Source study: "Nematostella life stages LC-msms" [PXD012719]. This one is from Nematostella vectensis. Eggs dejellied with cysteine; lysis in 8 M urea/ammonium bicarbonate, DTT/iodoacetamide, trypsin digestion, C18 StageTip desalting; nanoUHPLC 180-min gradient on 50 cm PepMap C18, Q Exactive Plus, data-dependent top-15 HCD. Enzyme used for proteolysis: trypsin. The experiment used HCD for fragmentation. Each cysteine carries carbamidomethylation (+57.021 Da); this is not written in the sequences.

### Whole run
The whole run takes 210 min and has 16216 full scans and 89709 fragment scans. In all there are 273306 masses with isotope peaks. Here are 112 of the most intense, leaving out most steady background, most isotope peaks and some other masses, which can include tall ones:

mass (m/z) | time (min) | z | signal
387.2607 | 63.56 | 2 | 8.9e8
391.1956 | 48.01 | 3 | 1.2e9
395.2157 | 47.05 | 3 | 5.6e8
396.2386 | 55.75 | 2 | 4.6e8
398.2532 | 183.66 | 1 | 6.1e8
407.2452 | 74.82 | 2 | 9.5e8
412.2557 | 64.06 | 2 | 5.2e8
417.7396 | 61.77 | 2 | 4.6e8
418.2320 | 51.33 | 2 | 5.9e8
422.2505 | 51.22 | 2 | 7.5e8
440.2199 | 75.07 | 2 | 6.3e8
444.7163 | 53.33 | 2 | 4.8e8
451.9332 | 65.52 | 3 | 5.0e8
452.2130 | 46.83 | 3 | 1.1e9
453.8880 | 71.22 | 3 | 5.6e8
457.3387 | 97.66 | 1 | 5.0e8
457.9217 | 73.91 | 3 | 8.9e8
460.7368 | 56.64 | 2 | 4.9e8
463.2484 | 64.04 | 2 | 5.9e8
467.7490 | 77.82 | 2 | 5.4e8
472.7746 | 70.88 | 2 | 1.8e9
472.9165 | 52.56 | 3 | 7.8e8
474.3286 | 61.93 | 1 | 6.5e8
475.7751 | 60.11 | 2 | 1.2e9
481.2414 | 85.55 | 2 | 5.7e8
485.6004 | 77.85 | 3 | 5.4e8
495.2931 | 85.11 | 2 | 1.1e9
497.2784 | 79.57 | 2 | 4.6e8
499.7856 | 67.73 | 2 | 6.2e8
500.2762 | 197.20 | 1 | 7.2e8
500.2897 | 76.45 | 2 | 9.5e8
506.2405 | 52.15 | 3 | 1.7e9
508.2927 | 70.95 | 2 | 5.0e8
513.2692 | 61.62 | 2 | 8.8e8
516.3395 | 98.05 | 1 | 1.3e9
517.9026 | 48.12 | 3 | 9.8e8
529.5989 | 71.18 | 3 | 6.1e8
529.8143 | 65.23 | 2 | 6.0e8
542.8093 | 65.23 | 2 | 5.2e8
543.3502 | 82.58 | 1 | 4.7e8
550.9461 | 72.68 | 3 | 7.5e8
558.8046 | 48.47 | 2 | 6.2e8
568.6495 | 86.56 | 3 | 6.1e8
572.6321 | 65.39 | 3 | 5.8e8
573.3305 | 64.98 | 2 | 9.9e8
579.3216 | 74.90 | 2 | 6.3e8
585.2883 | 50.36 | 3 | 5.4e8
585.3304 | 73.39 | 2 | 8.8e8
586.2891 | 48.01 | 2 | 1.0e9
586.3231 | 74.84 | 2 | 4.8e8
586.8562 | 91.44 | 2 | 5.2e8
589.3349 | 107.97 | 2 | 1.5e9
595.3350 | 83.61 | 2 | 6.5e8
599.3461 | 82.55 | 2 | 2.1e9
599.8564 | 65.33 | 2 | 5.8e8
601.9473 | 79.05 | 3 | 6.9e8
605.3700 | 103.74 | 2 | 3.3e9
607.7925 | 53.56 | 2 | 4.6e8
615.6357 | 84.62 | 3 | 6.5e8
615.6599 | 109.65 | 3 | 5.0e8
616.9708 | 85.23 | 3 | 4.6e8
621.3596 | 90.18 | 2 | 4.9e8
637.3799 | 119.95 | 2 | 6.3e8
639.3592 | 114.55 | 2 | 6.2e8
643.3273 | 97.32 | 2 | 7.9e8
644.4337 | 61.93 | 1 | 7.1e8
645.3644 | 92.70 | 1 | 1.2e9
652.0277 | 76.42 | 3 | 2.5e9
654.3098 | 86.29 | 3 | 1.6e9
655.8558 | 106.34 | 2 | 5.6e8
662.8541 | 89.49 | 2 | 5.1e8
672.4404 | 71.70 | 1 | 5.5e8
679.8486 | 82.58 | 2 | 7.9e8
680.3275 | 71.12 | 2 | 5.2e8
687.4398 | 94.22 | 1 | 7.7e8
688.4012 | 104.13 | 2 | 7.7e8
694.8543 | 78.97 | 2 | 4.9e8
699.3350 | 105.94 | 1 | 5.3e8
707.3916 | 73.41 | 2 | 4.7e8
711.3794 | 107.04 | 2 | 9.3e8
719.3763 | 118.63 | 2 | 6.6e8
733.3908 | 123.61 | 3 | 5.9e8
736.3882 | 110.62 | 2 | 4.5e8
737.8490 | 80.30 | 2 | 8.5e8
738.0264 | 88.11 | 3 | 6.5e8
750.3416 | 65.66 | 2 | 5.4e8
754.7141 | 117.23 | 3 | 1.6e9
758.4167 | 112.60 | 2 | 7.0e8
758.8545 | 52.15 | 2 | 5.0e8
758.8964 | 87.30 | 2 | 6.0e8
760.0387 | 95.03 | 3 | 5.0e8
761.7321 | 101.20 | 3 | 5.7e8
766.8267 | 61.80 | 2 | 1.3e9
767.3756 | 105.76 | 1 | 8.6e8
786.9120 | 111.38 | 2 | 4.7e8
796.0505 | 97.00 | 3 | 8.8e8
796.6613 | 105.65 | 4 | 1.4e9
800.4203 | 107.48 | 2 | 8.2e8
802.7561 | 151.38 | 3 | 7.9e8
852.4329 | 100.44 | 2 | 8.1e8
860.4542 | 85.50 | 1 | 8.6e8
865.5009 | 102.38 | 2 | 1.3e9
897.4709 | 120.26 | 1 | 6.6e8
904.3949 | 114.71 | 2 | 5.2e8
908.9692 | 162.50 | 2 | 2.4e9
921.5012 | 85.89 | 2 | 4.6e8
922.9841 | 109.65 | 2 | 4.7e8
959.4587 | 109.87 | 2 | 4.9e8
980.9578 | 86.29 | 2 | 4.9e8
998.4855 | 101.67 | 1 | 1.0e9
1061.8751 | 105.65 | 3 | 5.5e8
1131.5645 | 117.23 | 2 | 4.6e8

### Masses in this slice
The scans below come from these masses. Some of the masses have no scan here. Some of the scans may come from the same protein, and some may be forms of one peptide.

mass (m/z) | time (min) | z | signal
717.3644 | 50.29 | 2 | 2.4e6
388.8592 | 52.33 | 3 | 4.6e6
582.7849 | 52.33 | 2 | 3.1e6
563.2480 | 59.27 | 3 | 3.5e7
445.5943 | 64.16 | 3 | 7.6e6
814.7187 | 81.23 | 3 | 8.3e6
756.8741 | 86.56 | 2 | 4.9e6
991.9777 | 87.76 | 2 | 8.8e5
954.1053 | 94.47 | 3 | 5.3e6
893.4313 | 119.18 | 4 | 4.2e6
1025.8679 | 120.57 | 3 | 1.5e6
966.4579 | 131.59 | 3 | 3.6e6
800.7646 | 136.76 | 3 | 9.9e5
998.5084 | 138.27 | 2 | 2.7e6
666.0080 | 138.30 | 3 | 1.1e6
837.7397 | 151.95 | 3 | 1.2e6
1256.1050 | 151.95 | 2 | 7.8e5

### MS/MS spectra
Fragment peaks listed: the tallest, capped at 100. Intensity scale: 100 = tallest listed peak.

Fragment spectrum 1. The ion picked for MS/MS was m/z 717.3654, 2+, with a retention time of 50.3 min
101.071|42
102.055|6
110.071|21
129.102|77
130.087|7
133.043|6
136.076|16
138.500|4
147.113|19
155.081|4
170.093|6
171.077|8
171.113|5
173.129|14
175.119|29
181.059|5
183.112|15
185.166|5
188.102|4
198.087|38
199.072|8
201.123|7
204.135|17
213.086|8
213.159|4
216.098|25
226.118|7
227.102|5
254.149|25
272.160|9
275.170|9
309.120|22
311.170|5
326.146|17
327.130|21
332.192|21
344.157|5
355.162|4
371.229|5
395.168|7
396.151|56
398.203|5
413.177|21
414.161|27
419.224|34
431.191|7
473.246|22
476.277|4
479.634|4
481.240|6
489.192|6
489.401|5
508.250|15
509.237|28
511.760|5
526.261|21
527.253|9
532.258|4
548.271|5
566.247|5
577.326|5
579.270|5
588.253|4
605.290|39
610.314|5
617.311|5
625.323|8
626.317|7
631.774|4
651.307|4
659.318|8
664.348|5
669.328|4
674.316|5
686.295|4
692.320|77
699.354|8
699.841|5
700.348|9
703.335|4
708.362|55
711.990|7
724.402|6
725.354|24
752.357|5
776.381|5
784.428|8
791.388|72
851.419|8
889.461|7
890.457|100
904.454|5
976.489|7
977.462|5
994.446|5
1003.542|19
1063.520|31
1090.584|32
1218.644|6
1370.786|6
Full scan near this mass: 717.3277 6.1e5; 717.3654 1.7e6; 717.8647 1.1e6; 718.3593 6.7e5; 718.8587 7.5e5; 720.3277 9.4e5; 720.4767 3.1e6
Rank 1: QSQSIVVSGESGAGK
Conf.: near certain, 99%
Protein: Uncharacterized protein (NEMVEDRAFT_v1g171362, A7SJR5)
Fragment assignments: 147.113: y1; 204.135: y2; 275.170: y3; 332.192: y4; 419.224: y5; 548.271: y6; 605.290: y7; 692.320: y8; 791.388: y9; 890.457: y10; 1003.542: y11; 1090.584: y12; 1218.644: y13; 216.098: b2; 344.157: b3; 431.191: b4; 129.102: y1-H2O; 130.087: y1-NH3; 588.253: y7-NH3; 674.316: y8-H2O; 198.087: b2-H2O; 199.072: b2-NH3; 326.146: b3-H2O; 327.130: b3-NH3; 413.177: b4-H2O; 414.161: b4-NH3; 526.261: b5-H2O; 527.253: b5-NH3; 625.323: b6-H2O; 626.317: b6-NH3; 724.402: b7-H2O; 101.071: a1; 188.102: a2; 708.362: precursor-H2O 2+; 173.129: internal-SI-CO; 183.112: internal-SI-H2O; 185.166: internal-IV-CO; 201.123: internal-SI; 213.159: internal-IV; 102.055: Imm-E

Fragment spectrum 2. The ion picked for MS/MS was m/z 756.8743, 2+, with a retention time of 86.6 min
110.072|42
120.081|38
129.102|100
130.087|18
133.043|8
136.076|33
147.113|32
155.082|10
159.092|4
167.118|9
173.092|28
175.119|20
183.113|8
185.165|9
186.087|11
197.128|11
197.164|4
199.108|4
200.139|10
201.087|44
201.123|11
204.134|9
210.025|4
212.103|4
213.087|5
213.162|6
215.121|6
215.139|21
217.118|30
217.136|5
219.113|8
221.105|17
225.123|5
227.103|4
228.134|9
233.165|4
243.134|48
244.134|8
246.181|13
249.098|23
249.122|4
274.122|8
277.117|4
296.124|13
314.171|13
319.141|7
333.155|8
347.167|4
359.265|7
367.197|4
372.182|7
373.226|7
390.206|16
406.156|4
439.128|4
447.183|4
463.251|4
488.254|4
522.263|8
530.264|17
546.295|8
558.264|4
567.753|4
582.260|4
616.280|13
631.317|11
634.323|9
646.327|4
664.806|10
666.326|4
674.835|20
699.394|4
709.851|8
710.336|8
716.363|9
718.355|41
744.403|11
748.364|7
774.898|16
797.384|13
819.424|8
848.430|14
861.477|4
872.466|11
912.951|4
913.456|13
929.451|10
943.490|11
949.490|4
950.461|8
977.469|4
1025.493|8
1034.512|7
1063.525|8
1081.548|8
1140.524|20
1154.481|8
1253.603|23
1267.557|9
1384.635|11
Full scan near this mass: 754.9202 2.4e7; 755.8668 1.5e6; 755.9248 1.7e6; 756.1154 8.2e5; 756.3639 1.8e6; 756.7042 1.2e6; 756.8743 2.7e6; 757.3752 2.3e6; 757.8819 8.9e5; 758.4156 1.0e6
Rank 1: KMIDEVYCDLVK
Conf.: near certain, 99%
Protein: Uncharacterized protein (NEMVEDRAFT_v1g171362, A7SJR5)
Fragment assignments: 147.113: y1; 246.181: y2; 359.265: y3; 634.323: y5; 797.384: y6; 1025.493: y8; 1140.524: y9; 1253.603: y10; 1384.635: y11; 373.226: b3; 488.254: b4; 716.363: b6; 1154.481: b9; 1267.557: b10; 129.102: y1-H2O; 130.087: y1-NH3; 748.364: precursor-NH3 2+; 133.043: Imm-C(cam); 136.076: Imm-Y

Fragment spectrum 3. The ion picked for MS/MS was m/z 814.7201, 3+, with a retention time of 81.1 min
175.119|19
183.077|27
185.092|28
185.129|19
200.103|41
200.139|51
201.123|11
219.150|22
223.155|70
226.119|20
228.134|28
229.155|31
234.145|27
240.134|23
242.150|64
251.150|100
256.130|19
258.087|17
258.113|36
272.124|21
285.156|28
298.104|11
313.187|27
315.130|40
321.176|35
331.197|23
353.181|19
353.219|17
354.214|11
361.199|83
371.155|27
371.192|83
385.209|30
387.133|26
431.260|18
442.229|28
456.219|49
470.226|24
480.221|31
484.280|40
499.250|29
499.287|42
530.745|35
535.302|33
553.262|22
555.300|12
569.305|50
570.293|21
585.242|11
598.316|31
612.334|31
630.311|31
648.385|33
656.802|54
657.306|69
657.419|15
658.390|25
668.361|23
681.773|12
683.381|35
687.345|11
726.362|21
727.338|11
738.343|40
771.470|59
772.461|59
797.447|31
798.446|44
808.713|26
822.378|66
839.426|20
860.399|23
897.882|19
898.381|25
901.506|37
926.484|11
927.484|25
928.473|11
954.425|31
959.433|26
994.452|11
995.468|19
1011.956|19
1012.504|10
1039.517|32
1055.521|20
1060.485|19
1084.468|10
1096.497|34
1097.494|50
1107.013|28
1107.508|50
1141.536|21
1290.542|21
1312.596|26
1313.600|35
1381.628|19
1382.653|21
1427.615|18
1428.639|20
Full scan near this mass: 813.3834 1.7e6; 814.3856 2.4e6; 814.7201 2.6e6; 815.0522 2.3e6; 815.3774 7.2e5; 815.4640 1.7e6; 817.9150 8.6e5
Rank 1: HLGNIIFEDIDDTHGGCQVSSK
Conf.: near certain, 99%
Protein: Uncharacterized protein (NEMVEDRAFT_v1g171362, A7SJR5)
Fragment assignments: 234.145: y2; 321.176: y3; 822.378: y8; 959.433: y9; 480.221: y9 2+; 1060.485: y10; 530.745: y10 2+; 1290.542: y12; 897.882: y16 2+; 954.425: y17 2+; 1096.497: y20 2+; 251.150: b2; 535.302: b5; 648.385: b6; 1039.517: b9; 1382.653: b12; 1011.956: b18 2+; 223.155: a2; 808.713: precursor-H2O 3+; 285.156: internal-LGN; 898.381: y16 2+ isotope

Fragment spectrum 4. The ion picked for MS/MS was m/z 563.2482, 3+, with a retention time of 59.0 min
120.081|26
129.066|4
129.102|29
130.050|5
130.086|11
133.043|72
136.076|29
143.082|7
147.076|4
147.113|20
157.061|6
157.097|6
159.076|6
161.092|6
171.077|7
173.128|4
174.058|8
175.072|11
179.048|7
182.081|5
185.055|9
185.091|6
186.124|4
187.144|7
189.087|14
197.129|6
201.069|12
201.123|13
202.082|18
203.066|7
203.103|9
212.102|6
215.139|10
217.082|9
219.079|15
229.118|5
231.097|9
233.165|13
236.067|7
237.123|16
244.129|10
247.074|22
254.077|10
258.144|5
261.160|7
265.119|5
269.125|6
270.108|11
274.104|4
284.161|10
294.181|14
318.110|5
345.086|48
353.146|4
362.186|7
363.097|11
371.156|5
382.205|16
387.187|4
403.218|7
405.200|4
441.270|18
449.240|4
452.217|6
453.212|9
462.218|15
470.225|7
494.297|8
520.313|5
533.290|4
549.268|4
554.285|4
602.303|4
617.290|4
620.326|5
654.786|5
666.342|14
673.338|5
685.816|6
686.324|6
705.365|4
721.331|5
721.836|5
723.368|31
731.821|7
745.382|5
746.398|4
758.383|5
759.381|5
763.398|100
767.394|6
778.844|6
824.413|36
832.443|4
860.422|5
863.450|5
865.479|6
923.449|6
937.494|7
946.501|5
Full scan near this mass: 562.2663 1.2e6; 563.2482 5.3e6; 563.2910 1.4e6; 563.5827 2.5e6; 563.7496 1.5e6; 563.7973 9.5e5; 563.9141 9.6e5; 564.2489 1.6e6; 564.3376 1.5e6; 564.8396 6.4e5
Rank 1: MDASMDNVGFSKEEK
Conf.: near certain, 99%
Protein: Uncharacterized protein (NEMVEDRAFT_v1g171362, A7SJR5)
Fragment assignments: 147.113: y1; 405.200: y3; 203.103: y3 2+; 533.290: y4; 620.326: y5; 767.394: y6; 824.413: y7; 685.816: y12 2+; 721.331: y13 2+; 778.844: y14 2+; 247.074: b2; 318.110: b3; 129.102: y1-H2O; 130.086: y1-NH3; 258.144: y2-H2O; 387.187: y3-H2O; 219.079: a2; 120.081: Imm-F; 686.324: y12 2+ isotope; 721.836: y13 2+ isotope

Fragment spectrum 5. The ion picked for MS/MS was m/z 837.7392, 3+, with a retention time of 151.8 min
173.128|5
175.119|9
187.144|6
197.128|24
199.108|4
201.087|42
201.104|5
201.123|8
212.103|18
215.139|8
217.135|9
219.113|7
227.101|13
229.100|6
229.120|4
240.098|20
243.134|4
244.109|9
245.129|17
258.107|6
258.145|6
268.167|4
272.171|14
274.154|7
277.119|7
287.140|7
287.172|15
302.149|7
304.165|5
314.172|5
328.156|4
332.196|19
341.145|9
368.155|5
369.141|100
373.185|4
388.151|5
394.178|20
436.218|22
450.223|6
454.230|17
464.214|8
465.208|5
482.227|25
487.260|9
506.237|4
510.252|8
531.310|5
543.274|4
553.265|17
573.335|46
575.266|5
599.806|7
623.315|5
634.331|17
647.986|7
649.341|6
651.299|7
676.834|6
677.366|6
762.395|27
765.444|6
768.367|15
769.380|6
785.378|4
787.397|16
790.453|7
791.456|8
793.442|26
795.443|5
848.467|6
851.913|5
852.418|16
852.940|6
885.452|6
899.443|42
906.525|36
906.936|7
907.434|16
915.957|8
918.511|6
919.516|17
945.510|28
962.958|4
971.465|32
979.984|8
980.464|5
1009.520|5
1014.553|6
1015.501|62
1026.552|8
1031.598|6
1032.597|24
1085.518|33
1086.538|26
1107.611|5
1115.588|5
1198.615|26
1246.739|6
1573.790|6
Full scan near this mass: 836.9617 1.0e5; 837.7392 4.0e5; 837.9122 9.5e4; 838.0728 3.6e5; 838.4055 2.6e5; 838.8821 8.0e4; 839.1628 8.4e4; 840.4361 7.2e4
Rank 1: [Gln->pyro-Glu]-QGAEIAQQEFEVLWHQFGGTPR
Conf.: near certain, 99%
Protein: Uncharacterized protein (NEMVEDRAFT_v1g171362, A7SJR5)
Fragment assignments: 175.119: y1; 272.171: y2; 487.260: y5; 634.331: y6; 762.395: y7; 899.443: y8; 450.223: y8 2+; 1085.518: y9; 543.274: y9 2+; 1198.615: y10; 599.806: y10 2+; 649.341: y11 2+; 1573.790: y13; 787.397: y13 2+; 851.913: y14 2+; 915.957: y15 2+; 979.984: y16 2+; 1015.501: y17 2+; 240.098: b3; 369.141: b4; 482.227: b5; 553.265: b6; 373.185: y7-NH3 2+; 906.936: y15-H2O 2+; 907.434: y15-NH3 2+; 971.465: y16-NH3 2+; 464.214: b5-H2O; 212.103: a3; 341.145: a4; 454.230: a5; 199.108: internal-TP; 201.087: internal-AE; 201.123: internal-EV-CO; 215.139: internal-EI-CO; 229.120: internal-EV; 243.134: internal-EI; 258.107: internal-QE; 277.119: internal-EF; 314.172: internal-AEI

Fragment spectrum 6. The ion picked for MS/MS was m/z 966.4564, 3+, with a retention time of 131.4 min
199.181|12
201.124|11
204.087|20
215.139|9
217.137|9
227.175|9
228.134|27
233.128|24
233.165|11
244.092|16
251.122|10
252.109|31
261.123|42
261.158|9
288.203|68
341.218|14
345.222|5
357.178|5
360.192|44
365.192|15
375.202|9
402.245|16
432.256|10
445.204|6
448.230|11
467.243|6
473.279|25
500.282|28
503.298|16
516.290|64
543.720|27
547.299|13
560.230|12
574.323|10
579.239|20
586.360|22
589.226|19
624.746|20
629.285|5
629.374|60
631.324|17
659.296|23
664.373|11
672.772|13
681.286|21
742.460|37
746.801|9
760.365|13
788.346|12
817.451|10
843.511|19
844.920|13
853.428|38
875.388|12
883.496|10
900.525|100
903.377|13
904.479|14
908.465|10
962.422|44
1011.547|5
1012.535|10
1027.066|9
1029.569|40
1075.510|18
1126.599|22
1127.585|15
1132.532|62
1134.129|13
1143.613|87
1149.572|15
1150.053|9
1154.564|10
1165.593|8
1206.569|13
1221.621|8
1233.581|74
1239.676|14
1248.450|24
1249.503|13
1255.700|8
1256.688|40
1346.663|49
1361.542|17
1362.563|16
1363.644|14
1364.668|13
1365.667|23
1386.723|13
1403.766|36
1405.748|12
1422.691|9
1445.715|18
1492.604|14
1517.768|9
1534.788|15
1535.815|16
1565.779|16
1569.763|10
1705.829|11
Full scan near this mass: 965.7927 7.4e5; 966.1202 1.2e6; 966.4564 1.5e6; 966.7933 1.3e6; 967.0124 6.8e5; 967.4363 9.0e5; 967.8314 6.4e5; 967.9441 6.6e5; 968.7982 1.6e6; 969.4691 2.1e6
Rank 1: DSNKDVEDNCALMFLNEGTLLNNLR with an M+2 precursor
Conf.: near certain, 99%
Protein: Uncharacterized protein (NEMVEDRAFT_v1g171362, A7SJR5)
Fragment assignments: 288.203: y2; 402.245: y3; 516.290: y4; 629.374: y5; 742.460: y6; 843.511: y7; 900.525: y8; 1029.569: y9; 1143.613: y10; 1256.688: y11; 1403.766: y12; 1534.788: y13; 445.204: b4; 560.230: b5; 659.296: b6; 788.346: b7; 903.377: b8; 589.226: b10 2+; 624.746: b11 2+; 681.286: b12 2+; 1492.604: b13; 746.801: b13 2+; 883.496: y8-NH3; 1011.547: y9-H2O; 1012.535: y9-NH3; 1126.599: y10-NH3; 1239.676: y11-NH3; 1386.723: y12-NH3; 1517.768: y13-NH3; 672.772: b12-NH3 2+; 199.181: internal-LL-CO; 215.139: internal-TL; 227.175: internal-LL; 228.134: internal-LN; 233.165: internal-FL-CO; 244.092: internal-NE; 261.158: internal-FL; 341.218: internal-LLN; 357.178: internal-LNE; 375.202: internal-FLN

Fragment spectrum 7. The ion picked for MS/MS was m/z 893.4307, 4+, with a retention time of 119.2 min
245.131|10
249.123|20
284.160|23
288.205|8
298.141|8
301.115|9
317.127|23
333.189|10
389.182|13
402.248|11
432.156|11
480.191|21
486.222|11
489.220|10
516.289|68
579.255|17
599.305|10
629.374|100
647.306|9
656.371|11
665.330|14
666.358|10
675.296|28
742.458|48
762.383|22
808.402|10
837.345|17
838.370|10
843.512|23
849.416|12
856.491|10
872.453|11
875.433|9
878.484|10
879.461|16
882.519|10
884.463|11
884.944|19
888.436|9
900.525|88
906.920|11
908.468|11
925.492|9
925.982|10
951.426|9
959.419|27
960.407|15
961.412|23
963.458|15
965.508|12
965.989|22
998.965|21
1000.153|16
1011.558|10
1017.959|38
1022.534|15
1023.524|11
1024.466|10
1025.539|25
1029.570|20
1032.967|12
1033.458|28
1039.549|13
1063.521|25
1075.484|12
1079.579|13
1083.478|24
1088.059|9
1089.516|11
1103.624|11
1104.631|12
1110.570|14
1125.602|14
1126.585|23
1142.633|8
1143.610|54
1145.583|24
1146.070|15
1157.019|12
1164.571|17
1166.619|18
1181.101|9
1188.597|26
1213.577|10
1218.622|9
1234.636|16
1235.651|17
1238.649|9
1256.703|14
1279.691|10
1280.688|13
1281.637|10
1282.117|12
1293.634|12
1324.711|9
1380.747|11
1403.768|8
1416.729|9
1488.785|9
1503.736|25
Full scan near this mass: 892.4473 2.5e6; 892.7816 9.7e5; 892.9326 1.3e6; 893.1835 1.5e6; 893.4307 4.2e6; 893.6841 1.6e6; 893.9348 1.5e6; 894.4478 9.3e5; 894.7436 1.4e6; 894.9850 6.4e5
Rank 1: TFPAEKDSNKDVEDNCALMFLNEGTLLNNLR with an M+2 precursor
Conf.: very likely, 90%
Protein: Uncharacterized protein (NEMVEDRAFT_v1g171362, A7SJR5)
Fragment assignments: 288.205: y2; 402.248: y3; 516.289: y4; 629.374: y5; 742.458: y6; 843.512: y7; 900.525: y8; 1029.570: y9; 1143.610: y10; 1256.703: y11; 1403.768: y12; 249.123: b2; 961.412: b17 2+; 1017.959: b18 2+; 1083.478: b19 2+; 1157.019: b20 2+; 1213.577: b21 2+; 882.519: y8-H2O; 1011.558: y9-H2O; 1125.602: y10-H2O; 1126.585: y10-NH3; 1281.637: y22-NH3 2+; 1503.736: y26-NH3 2+; 888.436: precursor-H2O 4+; 298.141: internal-PAE; 301.115: internal-NEG

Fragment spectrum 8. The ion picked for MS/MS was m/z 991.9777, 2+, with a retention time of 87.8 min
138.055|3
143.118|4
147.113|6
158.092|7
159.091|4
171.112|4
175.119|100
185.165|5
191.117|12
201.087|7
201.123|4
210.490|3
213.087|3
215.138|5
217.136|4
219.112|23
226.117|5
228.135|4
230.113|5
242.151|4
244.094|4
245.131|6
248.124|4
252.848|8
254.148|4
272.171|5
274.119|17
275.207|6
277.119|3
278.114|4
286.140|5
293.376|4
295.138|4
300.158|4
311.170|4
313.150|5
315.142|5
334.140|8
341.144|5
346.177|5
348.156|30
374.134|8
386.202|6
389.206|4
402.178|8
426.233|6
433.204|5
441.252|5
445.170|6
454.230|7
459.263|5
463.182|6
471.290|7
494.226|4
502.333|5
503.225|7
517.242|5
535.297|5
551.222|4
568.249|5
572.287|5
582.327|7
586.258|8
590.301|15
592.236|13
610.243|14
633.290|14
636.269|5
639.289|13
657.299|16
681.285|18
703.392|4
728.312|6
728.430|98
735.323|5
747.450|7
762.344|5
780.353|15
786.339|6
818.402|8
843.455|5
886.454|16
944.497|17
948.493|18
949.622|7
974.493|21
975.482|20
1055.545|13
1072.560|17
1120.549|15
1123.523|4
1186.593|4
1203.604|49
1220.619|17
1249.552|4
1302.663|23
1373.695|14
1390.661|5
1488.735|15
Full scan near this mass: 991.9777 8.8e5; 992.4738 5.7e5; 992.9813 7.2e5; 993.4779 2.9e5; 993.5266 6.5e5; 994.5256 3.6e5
Rank 1: FAEFDAVMQTDPENLKK
Conf.: near certain, 99%
Protein: Uncharacterized protein (NEMVEDRAFT_v1g171362, A7SJR5)
Fragment assignments: 147.113: y1; 275.207: y2; 502.333: y4; 728.430: y6; 843.455: y7; 944.497: y8; 1072.560: y9; 1203.604: y10; 1302.663: y11; 1373.695: y12; 1488.735: y13; 818.402: y14 2+; 219.112: b2; 348.156: b3; 610.243: b5; 681.285: b6; 780.353: b7; 1055.545: y9-NH3; 1186.593: y10-NH3; 592.236: b5-H2O; 762.344: b7-H2O; 191.117: a2; 143.118: internal-AV-CO; 171.112: internal-AV; 201.087: internal-AE; 213.087: internal-DP; 228.135: internal-NL; 230.113: internal-QT; 244.094: internal-EN; 277.119: internal-EF; 286.140: internal-DAV; 334.140: internal-FDA; 341.144: internal-PEN; 433.204: internal-FDAV; 454.230: internal-PENL; 463.182: internal-AEFD; 582.327: internal-PENLK

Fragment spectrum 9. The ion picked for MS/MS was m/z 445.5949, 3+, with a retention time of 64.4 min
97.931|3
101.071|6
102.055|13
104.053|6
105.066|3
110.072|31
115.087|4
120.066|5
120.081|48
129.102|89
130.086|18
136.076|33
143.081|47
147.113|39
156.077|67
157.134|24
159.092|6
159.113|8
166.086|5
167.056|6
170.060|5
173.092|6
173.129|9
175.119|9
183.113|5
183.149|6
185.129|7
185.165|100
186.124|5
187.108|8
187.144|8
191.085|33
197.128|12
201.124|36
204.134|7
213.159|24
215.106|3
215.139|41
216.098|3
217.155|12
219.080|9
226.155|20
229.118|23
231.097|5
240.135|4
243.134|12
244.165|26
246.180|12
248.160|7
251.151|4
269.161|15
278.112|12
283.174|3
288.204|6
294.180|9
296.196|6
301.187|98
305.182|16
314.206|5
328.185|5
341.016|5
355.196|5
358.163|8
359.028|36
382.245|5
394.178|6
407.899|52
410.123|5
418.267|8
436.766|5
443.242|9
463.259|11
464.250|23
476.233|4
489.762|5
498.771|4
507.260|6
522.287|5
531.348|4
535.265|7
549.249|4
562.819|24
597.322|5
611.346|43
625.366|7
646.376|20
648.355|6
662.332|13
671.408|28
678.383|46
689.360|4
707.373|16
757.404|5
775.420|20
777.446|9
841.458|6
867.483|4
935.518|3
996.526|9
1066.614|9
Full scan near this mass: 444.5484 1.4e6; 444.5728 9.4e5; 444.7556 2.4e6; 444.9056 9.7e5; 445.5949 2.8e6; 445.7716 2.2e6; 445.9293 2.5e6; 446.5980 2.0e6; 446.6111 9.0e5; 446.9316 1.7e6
Rank 1: unidentified

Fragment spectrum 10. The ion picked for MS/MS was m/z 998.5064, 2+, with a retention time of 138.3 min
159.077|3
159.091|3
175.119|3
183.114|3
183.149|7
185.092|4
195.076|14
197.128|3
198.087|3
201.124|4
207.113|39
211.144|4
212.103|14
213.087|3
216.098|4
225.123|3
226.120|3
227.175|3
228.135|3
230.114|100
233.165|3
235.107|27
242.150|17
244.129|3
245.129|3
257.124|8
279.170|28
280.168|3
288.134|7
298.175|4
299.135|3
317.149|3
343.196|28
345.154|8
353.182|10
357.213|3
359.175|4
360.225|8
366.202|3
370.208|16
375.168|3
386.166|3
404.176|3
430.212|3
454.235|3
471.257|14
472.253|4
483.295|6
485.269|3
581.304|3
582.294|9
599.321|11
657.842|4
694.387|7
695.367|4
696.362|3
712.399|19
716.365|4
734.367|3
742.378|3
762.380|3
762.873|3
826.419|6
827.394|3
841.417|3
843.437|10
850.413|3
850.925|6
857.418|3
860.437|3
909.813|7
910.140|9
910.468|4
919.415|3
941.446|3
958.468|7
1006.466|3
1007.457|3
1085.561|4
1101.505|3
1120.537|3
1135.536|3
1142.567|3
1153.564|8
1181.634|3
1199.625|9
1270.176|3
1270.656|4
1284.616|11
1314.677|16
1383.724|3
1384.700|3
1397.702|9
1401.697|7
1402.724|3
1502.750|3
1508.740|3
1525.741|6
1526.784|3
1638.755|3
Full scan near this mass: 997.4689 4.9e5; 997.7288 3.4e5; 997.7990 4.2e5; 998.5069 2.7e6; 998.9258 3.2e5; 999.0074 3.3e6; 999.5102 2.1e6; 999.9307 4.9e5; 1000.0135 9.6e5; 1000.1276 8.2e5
Rank 1: TQLQQLMDKLDSTGASFI
Conf.: near certain, 99%
Protein: Uncharacterized protein (NEMVEDRAFT_v1g171362, A7SJR5)
Fragment assignments: 279.170: y2; 366.202: y3; 910.468: y9; 1153.564: y11; 1284.616: y12; 1397.702: y13; 1525.741: y14; 230.114: b2; 343.196: b3; 471.257: b4; 599.321: b5; 712.399: b6; 843.437: b7; 958.468: b8; 1199.625: b10; 1314.677: b11; 657.842: b11 2+; 1401.697: b12; 1502.750: b13; 1508.740: y14-NH3; 212.103: b2-H2O; 213.087: b2-NH3; 454.235: b4-NH3; 581.304: b5-H2O; 582.294: b5-NH3; 694.387: b6-H2O; 695.367: b6-NH3; 826.419: b7-NH3; 941.446: b8-NH3; 1181.634: b10-H2O; 1384.700: b12-NH3; 850.413: b16-H2O 2+; 850.925: b16-NH3 2+; 159.077: internal-TG; 198.087: internal-GAS-H2O; 207.113: internal-SF-CO; 216.098: internal-GAS; 235.107: internal-SF; 242.150: internal-QL; 244.129: internal-DK; 257.124: internal-QQ; 357.213: internal-DKL; 370.208: internal-QLQ; 375.168: internal-MDK; 483.295: internal-LQQL

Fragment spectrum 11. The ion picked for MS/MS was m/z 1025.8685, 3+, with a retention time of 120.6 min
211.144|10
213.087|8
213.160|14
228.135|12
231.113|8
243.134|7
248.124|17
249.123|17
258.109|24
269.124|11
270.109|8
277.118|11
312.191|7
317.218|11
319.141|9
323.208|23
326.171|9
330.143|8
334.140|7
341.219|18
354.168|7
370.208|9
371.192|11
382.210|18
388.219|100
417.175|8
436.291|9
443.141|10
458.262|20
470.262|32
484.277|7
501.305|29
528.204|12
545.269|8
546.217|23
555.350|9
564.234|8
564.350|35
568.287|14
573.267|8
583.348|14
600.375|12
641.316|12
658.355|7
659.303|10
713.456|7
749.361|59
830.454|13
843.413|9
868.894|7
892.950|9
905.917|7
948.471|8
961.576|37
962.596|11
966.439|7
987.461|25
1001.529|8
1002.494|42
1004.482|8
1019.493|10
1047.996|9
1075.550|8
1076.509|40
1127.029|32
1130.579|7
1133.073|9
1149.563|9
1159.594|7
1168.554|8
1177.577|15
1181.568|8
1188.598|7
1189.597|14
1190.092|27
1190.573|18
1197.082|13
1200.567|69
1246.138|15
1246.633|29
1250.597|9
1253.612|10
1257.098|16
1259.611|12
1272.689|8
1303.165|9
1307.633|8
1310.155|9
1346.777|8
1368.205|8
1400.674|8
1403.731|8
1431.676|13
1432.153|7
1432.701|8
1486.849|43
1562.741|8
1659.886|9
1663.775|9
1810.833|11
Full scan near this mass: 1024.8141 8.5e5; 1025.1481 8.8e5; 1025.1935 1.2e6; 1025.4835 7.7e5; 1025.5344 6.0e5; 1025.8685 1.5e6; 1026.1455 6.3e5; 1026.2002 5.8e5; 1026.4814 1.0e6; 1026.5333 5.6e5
Rank 1: LVQEIINDFNN[Deamidated]NPTDGKFDSVIVLPSGK with an M+1 precursor
Conf.: long shot, 25%
Also possible: LVQEIINDFNNN[Deamidated]PTDGKFDSVIVLPSGK with an M+1 precursor [long shot, 25%]; LVQEIINDFN[Deamidated]NNPTDGKFDSVIVLPSGK with an M+1 precursor [long shot, 20%]; LVQEIINDFNNNPTDGKFDSVIVLPSGK with an M+2 precursor [long shot, 15%]; another sequence or form [long shot, 15%]
Deamidation and a 13C precursor both add about 1 Da.
Protein: OTU domain-containing protein (NEMVEDRAFT_v1g241896, A7S029)
Fragment assignments for the leading candidate: 388.219: y4; 501.305: y5; 600.375: y6; 713.456: y7; 1346.777: y13; 1659.886: y16; 830.454: y16 2+; 1075.550: y20 2+; 1133.073: y21 2+; 1190.092: y22 2+; 1246.633: y23 2+; 1303.165: y24 2+; 213.160: b2; 341.219: b3; 470.262: b4; 583.348: b5; 1181.568: b21 2+; 370.208: y4-H2O; 371.192: y4-NH3; 484.277: y5-NH3; 323.208: b3-H2O; 948.471: b17-H2O 2+; 555.350: a5

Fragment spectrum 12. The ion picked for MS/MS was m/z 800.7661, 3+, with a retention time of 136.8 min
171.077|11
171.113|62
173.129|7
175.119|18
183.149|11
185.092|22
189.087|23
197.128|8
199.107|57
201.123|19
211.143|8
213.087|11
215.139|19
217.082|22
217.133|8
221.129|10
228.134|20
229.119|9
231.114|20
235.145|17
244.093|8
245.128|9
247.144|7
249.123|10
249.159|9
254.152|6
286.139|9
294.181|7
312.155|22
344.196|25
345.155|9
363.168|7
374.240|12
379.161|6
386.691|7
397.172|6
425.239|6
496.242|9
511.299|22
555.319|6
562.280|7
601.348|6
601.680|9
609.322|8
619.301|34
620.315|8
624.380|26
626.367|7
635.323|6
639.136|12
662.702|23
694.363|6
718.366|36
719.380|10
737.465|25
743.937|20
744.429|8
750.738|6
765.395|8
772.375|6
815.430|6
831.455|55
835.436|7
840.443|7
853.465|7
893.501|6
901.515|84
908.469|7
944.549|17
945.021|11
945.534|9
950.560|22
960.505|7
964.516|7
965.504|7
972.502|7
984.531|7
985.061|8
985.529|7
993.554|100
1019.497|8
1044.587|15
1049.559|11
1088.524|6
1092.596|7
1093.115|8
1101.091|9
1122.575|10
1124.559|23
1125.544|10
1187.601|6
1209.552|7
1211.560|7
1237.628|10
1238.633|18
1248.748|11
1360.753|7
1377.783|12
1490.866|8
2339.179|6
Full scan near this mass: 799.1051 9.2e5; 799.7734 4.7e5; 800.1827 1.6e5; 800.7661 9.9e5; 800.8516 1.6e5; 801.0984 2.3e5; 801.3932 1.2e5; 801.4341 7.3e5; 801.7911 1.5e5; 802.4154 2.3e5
Rank 1: SEPTPSPDVIEANLNVLLHNLK
Conf.: near certain, 99%
Protein: OTU domain-containing protein (NEMVEDRAFT_v1g241896, A7S029)
Fragment assignments: 374.240: y3; 511.299: y4; 624.380: y5; 737.465: y6; 950.560: y8; 1248.748: y11; 1377.783: y12; 1490.866: y13; 901.515: y16 2+; 945.021: y17 2+; 993.554: y18 2+; 1092.596: y20 2+; 217.082: b2; 1360.753: y12-NH3; 984.531: y18-H2O 2+; 397.172: b4-H2O; 189.087: a2; 286.139: a3; 312.155: internal-PDV; 425.239: internal-PDVI; 496.242: internal-PSPDV; 609.322: internal-PSPDVI

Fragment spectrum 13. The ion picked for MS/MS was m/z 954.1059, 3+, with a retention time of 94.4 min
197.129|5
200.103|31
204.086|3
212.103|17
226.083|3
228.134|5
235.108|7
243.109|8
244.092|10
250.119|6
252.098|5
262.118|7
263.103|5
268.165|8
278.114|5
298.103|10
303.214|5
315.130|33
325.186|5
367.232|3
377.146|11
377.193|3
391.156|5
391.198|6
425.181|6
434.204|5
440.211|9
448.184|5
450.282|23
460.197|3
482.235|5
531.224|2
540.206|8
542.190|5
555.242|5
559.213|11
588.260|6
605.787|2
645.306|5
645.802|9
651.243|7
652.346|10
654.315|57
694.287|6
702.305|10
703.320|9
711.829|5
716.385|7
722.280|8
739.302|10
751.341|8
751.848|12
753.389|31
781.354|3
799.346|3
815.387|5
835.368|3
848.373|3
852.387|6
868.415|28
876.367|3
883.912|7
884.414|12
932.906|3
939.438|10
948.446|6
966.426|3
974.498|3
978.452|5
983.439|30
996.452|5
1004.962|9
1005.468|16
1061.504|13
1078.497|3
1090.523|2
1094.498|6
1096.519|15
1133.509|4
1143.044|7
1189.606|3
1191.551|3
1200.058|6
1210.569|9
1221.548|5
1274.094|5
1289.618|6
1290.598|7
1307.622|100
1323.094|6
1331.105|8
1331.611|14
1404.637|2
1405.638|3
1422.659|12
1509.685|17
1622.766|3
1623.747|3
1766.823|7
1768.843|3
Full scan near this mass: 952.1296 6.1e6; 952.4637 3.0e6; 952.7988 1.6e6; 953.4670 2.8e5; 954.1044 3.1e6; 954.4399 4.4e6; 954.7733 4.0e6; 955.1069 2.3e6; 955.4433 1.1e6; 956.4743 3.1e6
Rank 1: AQDFNYLNQGSLSDPNLDDTSDFKR
Conf.: near certain, 99%
Protein: Uncharacterized protein (NEMVEDRAFT_v1g171362, A7SJR5)
Fragment assignments: 303.214: y2; 450.282: y3; 652.346: y5; 753.389: y6; 868.415: y7; 983.439: y8; 1096.519: y9; 1210.569: y10; 605.787: y10 2+; 1307.622: y11; 654.315: y11 2+; 1422.659: y12; 711.829: y12 2+; 1509.685: y13; 1622.766: y14; 1766.823: y16; 883.912: y16 2+; 1004.962: y18 2+; 1061.504: y19 2+; 1143.044: y20 2+; 1200.058: y21 2+; 1331.105: y23 2+; 200.103: b2; 315.130: b3; 739.302: b6; 852.387: b7; 966.426: b8; 1094.498: b9; 1289.618: y11-H2O; 1290.598: y11-NH3; 645.306: y11-H2O 2+; 645.802: y11-NH3 2+; 1404.637: y12-H2O; 703.320: y12-NH3 2+; 996.452: y18-NH3 2+; 1191.551: y21-NH3 2+; 298.103: b3-NH3; 559.213: b5-NH3; 722.280: b6-NH3; 835.368: b7-NH3; 1133.509: b10-H2O; 212.103: internal-PN; 228.134: internal-LN; 235.108: internal-DF-CO; 243.109: internal-NQ; 244.092: internal-QD; 250.119: internal-NY-CO; 262.118: internal-FN; 263.103: internal-DF; 278.114: internal-NY; 325.186: internal-PNL; 377.146: internal-DFN; 391.198: internal-NYL; 425.181: internal-FNY; 440.211: internal-DPNL; 540.206: internal-DFNY; 555.242: internal-PNLDD; 884.414: y16 2+ isotope; 1005.468: y18 2+ isotope; 1331.611: y23 2+ isotope; 1405.638: y12-H2O isotope

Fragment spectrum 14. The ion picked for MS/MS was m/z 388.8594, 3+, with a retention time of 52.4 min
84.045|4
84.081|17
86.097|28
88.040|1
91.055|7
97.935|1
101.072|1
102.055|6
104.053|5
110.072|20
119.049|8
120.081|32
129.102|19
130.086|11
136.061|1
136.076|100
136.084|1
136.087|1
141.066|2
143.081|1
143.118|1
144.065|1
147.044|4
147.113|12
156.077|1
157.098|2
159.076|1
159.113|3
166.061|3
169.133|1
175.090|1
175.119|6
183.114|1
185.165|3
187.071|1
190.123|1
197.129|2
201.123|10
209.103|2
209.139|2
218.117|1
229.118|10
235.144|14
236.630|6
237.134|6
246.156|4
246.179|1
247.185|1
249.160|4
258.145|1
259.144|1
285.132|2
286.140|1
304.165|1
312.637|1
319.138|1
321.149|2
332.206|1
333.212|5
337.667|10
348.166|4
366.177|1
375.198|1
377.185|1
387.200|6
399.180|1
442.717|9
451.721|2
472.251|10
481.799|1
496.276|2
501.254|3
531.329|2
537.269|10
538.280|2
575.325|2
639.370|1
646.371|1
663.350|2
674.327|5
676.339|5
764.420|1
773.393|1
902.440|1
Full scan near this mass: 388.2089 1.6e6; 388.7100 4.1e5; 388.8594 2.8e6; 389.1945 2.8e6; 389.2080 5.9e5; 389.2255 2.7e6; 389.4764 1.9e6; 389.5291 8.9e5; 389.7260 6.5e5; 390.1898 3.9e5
Rank 1: YVEVHFNEK
Conf.: near certain, 99%
Protein: Uncharacterized protein (NEMVEDRAFT_v1g171362, A7SJR5)
Fragment assignments: 147.113: y1; 537.269: y4; 674.327: y5; 337.667: y5 2+; 773.393: y6; 387.200: y6 2+; 902.440: y7; 451.721: y7 2+; 501.254: y8 2+; 129.102: y1-H2O; 130.086: y1-NH3; 258.145: y2-H2O; 442.717: y7-H2O 2+; 235.144: a2; 201.123: internal-VE-CO; 209.139: internal-VH-CO; 229.118: internal-VE; 237.134: internal-VH; 285.132: internal-HF; 348.166: internal-EVH-H2O; 366.177: internal-EVH; 399.180: internal-HFN; 84.045: Imm-E-H2O; 84.081: Imm-K-NH3; 102.055: Imm-E; 110.072: Imm-H; 120.081: Imm-F; 136.076: Imm-Y

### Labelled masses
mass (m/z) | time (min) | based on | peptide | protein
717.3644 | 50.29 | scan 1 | QSQSIVVSGESGAGK | Uncharacterized protein (A7SJR5)
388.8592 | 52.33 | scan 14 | YVEVHFNEK | Uncharacterized protein (A7SJR5)
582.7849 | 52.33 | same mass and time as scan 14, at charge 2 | YVEVHFNEK | Uncharacterized protein (A7SJR5)
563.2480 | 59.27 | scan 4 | MDASMDNVGFSKEEK | Uncharacterized protein (A7SJR5)
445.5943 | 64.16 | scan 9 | unknown | -
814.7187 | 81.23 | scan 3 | HLGNIIFEDIDDTHGGCQVSSK | Uncharacterized protein (A7SJR5)
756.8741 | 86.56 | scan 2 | KMIDEVYCDLVK | Uncharacterized protein (A7SJR5)
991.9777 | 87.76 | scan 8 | FAEFDAVMQTDPENLKK | Uncharacterized protein (A7SJR5)
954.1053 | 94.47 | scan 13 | AQDFNYLNQGSLSDPNLDDTSDFKR | Uncharacterized protein (A7SJR5)
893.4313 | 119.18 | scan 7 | TFPAEKDSNKDVEDNCALMFLNEGTLLNNLR with an M+2 precursor | Uncharacterized protein (A7SJR5)
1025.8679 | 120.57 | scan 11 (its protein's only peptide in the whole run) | LVQEIINDFNN[Deamidated]NPTDGKFDSVIVLPSGK with an M+1 precursor (uncertain) | OTU domain-containing protein (A7S029) (rests on one peptide)
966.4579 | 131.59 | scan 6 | DSNKDVEDNCALMFLNEGTLLNNLR with an M+2 precursor | Uncharacterized protein (A7SJR5)
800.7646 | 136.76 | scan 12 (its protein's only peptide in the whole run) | SEPTPSPDVIEANLNVLLHNLK | OTU domain-containing protein (A7S029) (rests on one peptide)
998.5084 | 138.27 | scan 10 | TQLQQLMDKLDSTGASFI | Uncharacterized protein (A7SJR5)
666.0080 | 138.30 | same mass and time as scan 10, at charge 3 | TQLQQLMDKLDSTGASFI | Uncharacterized protein (A7SJR5)
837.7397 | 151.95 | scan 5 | [Gln->pyro-Glu]-QGAEIAQQEFEVLWHQFGGTPR | Uncharacterized protein (A7SJR5)
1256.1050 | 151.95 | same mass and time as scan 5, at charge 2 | [Gln->pyro-Glu]-QGAEIAQQEFEVLWHQFGGTPR | Uncharacterized protein (A7SJR5)

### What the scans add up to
- Scans 1, 2, 3, 4, 5, 6, 7, 8, 10, 13 and 14: 11 peptides of Uncharacterized protein (NEMVEDRAFT_v1g171362, A7SJR5). These scans cover residues 48-78, 143-157, 211-219, 270-309, 321-342, 629-646, 743-759, 873-884 and 1196-1217 of its 1227 residues.
- Scans 11 and 12: 2 peptides of OTU domain-containing protein (NEMVEDRAFT_v1g241896, A7S029). These scans cover residues 33-60 and 392-413 of its 1013 residues.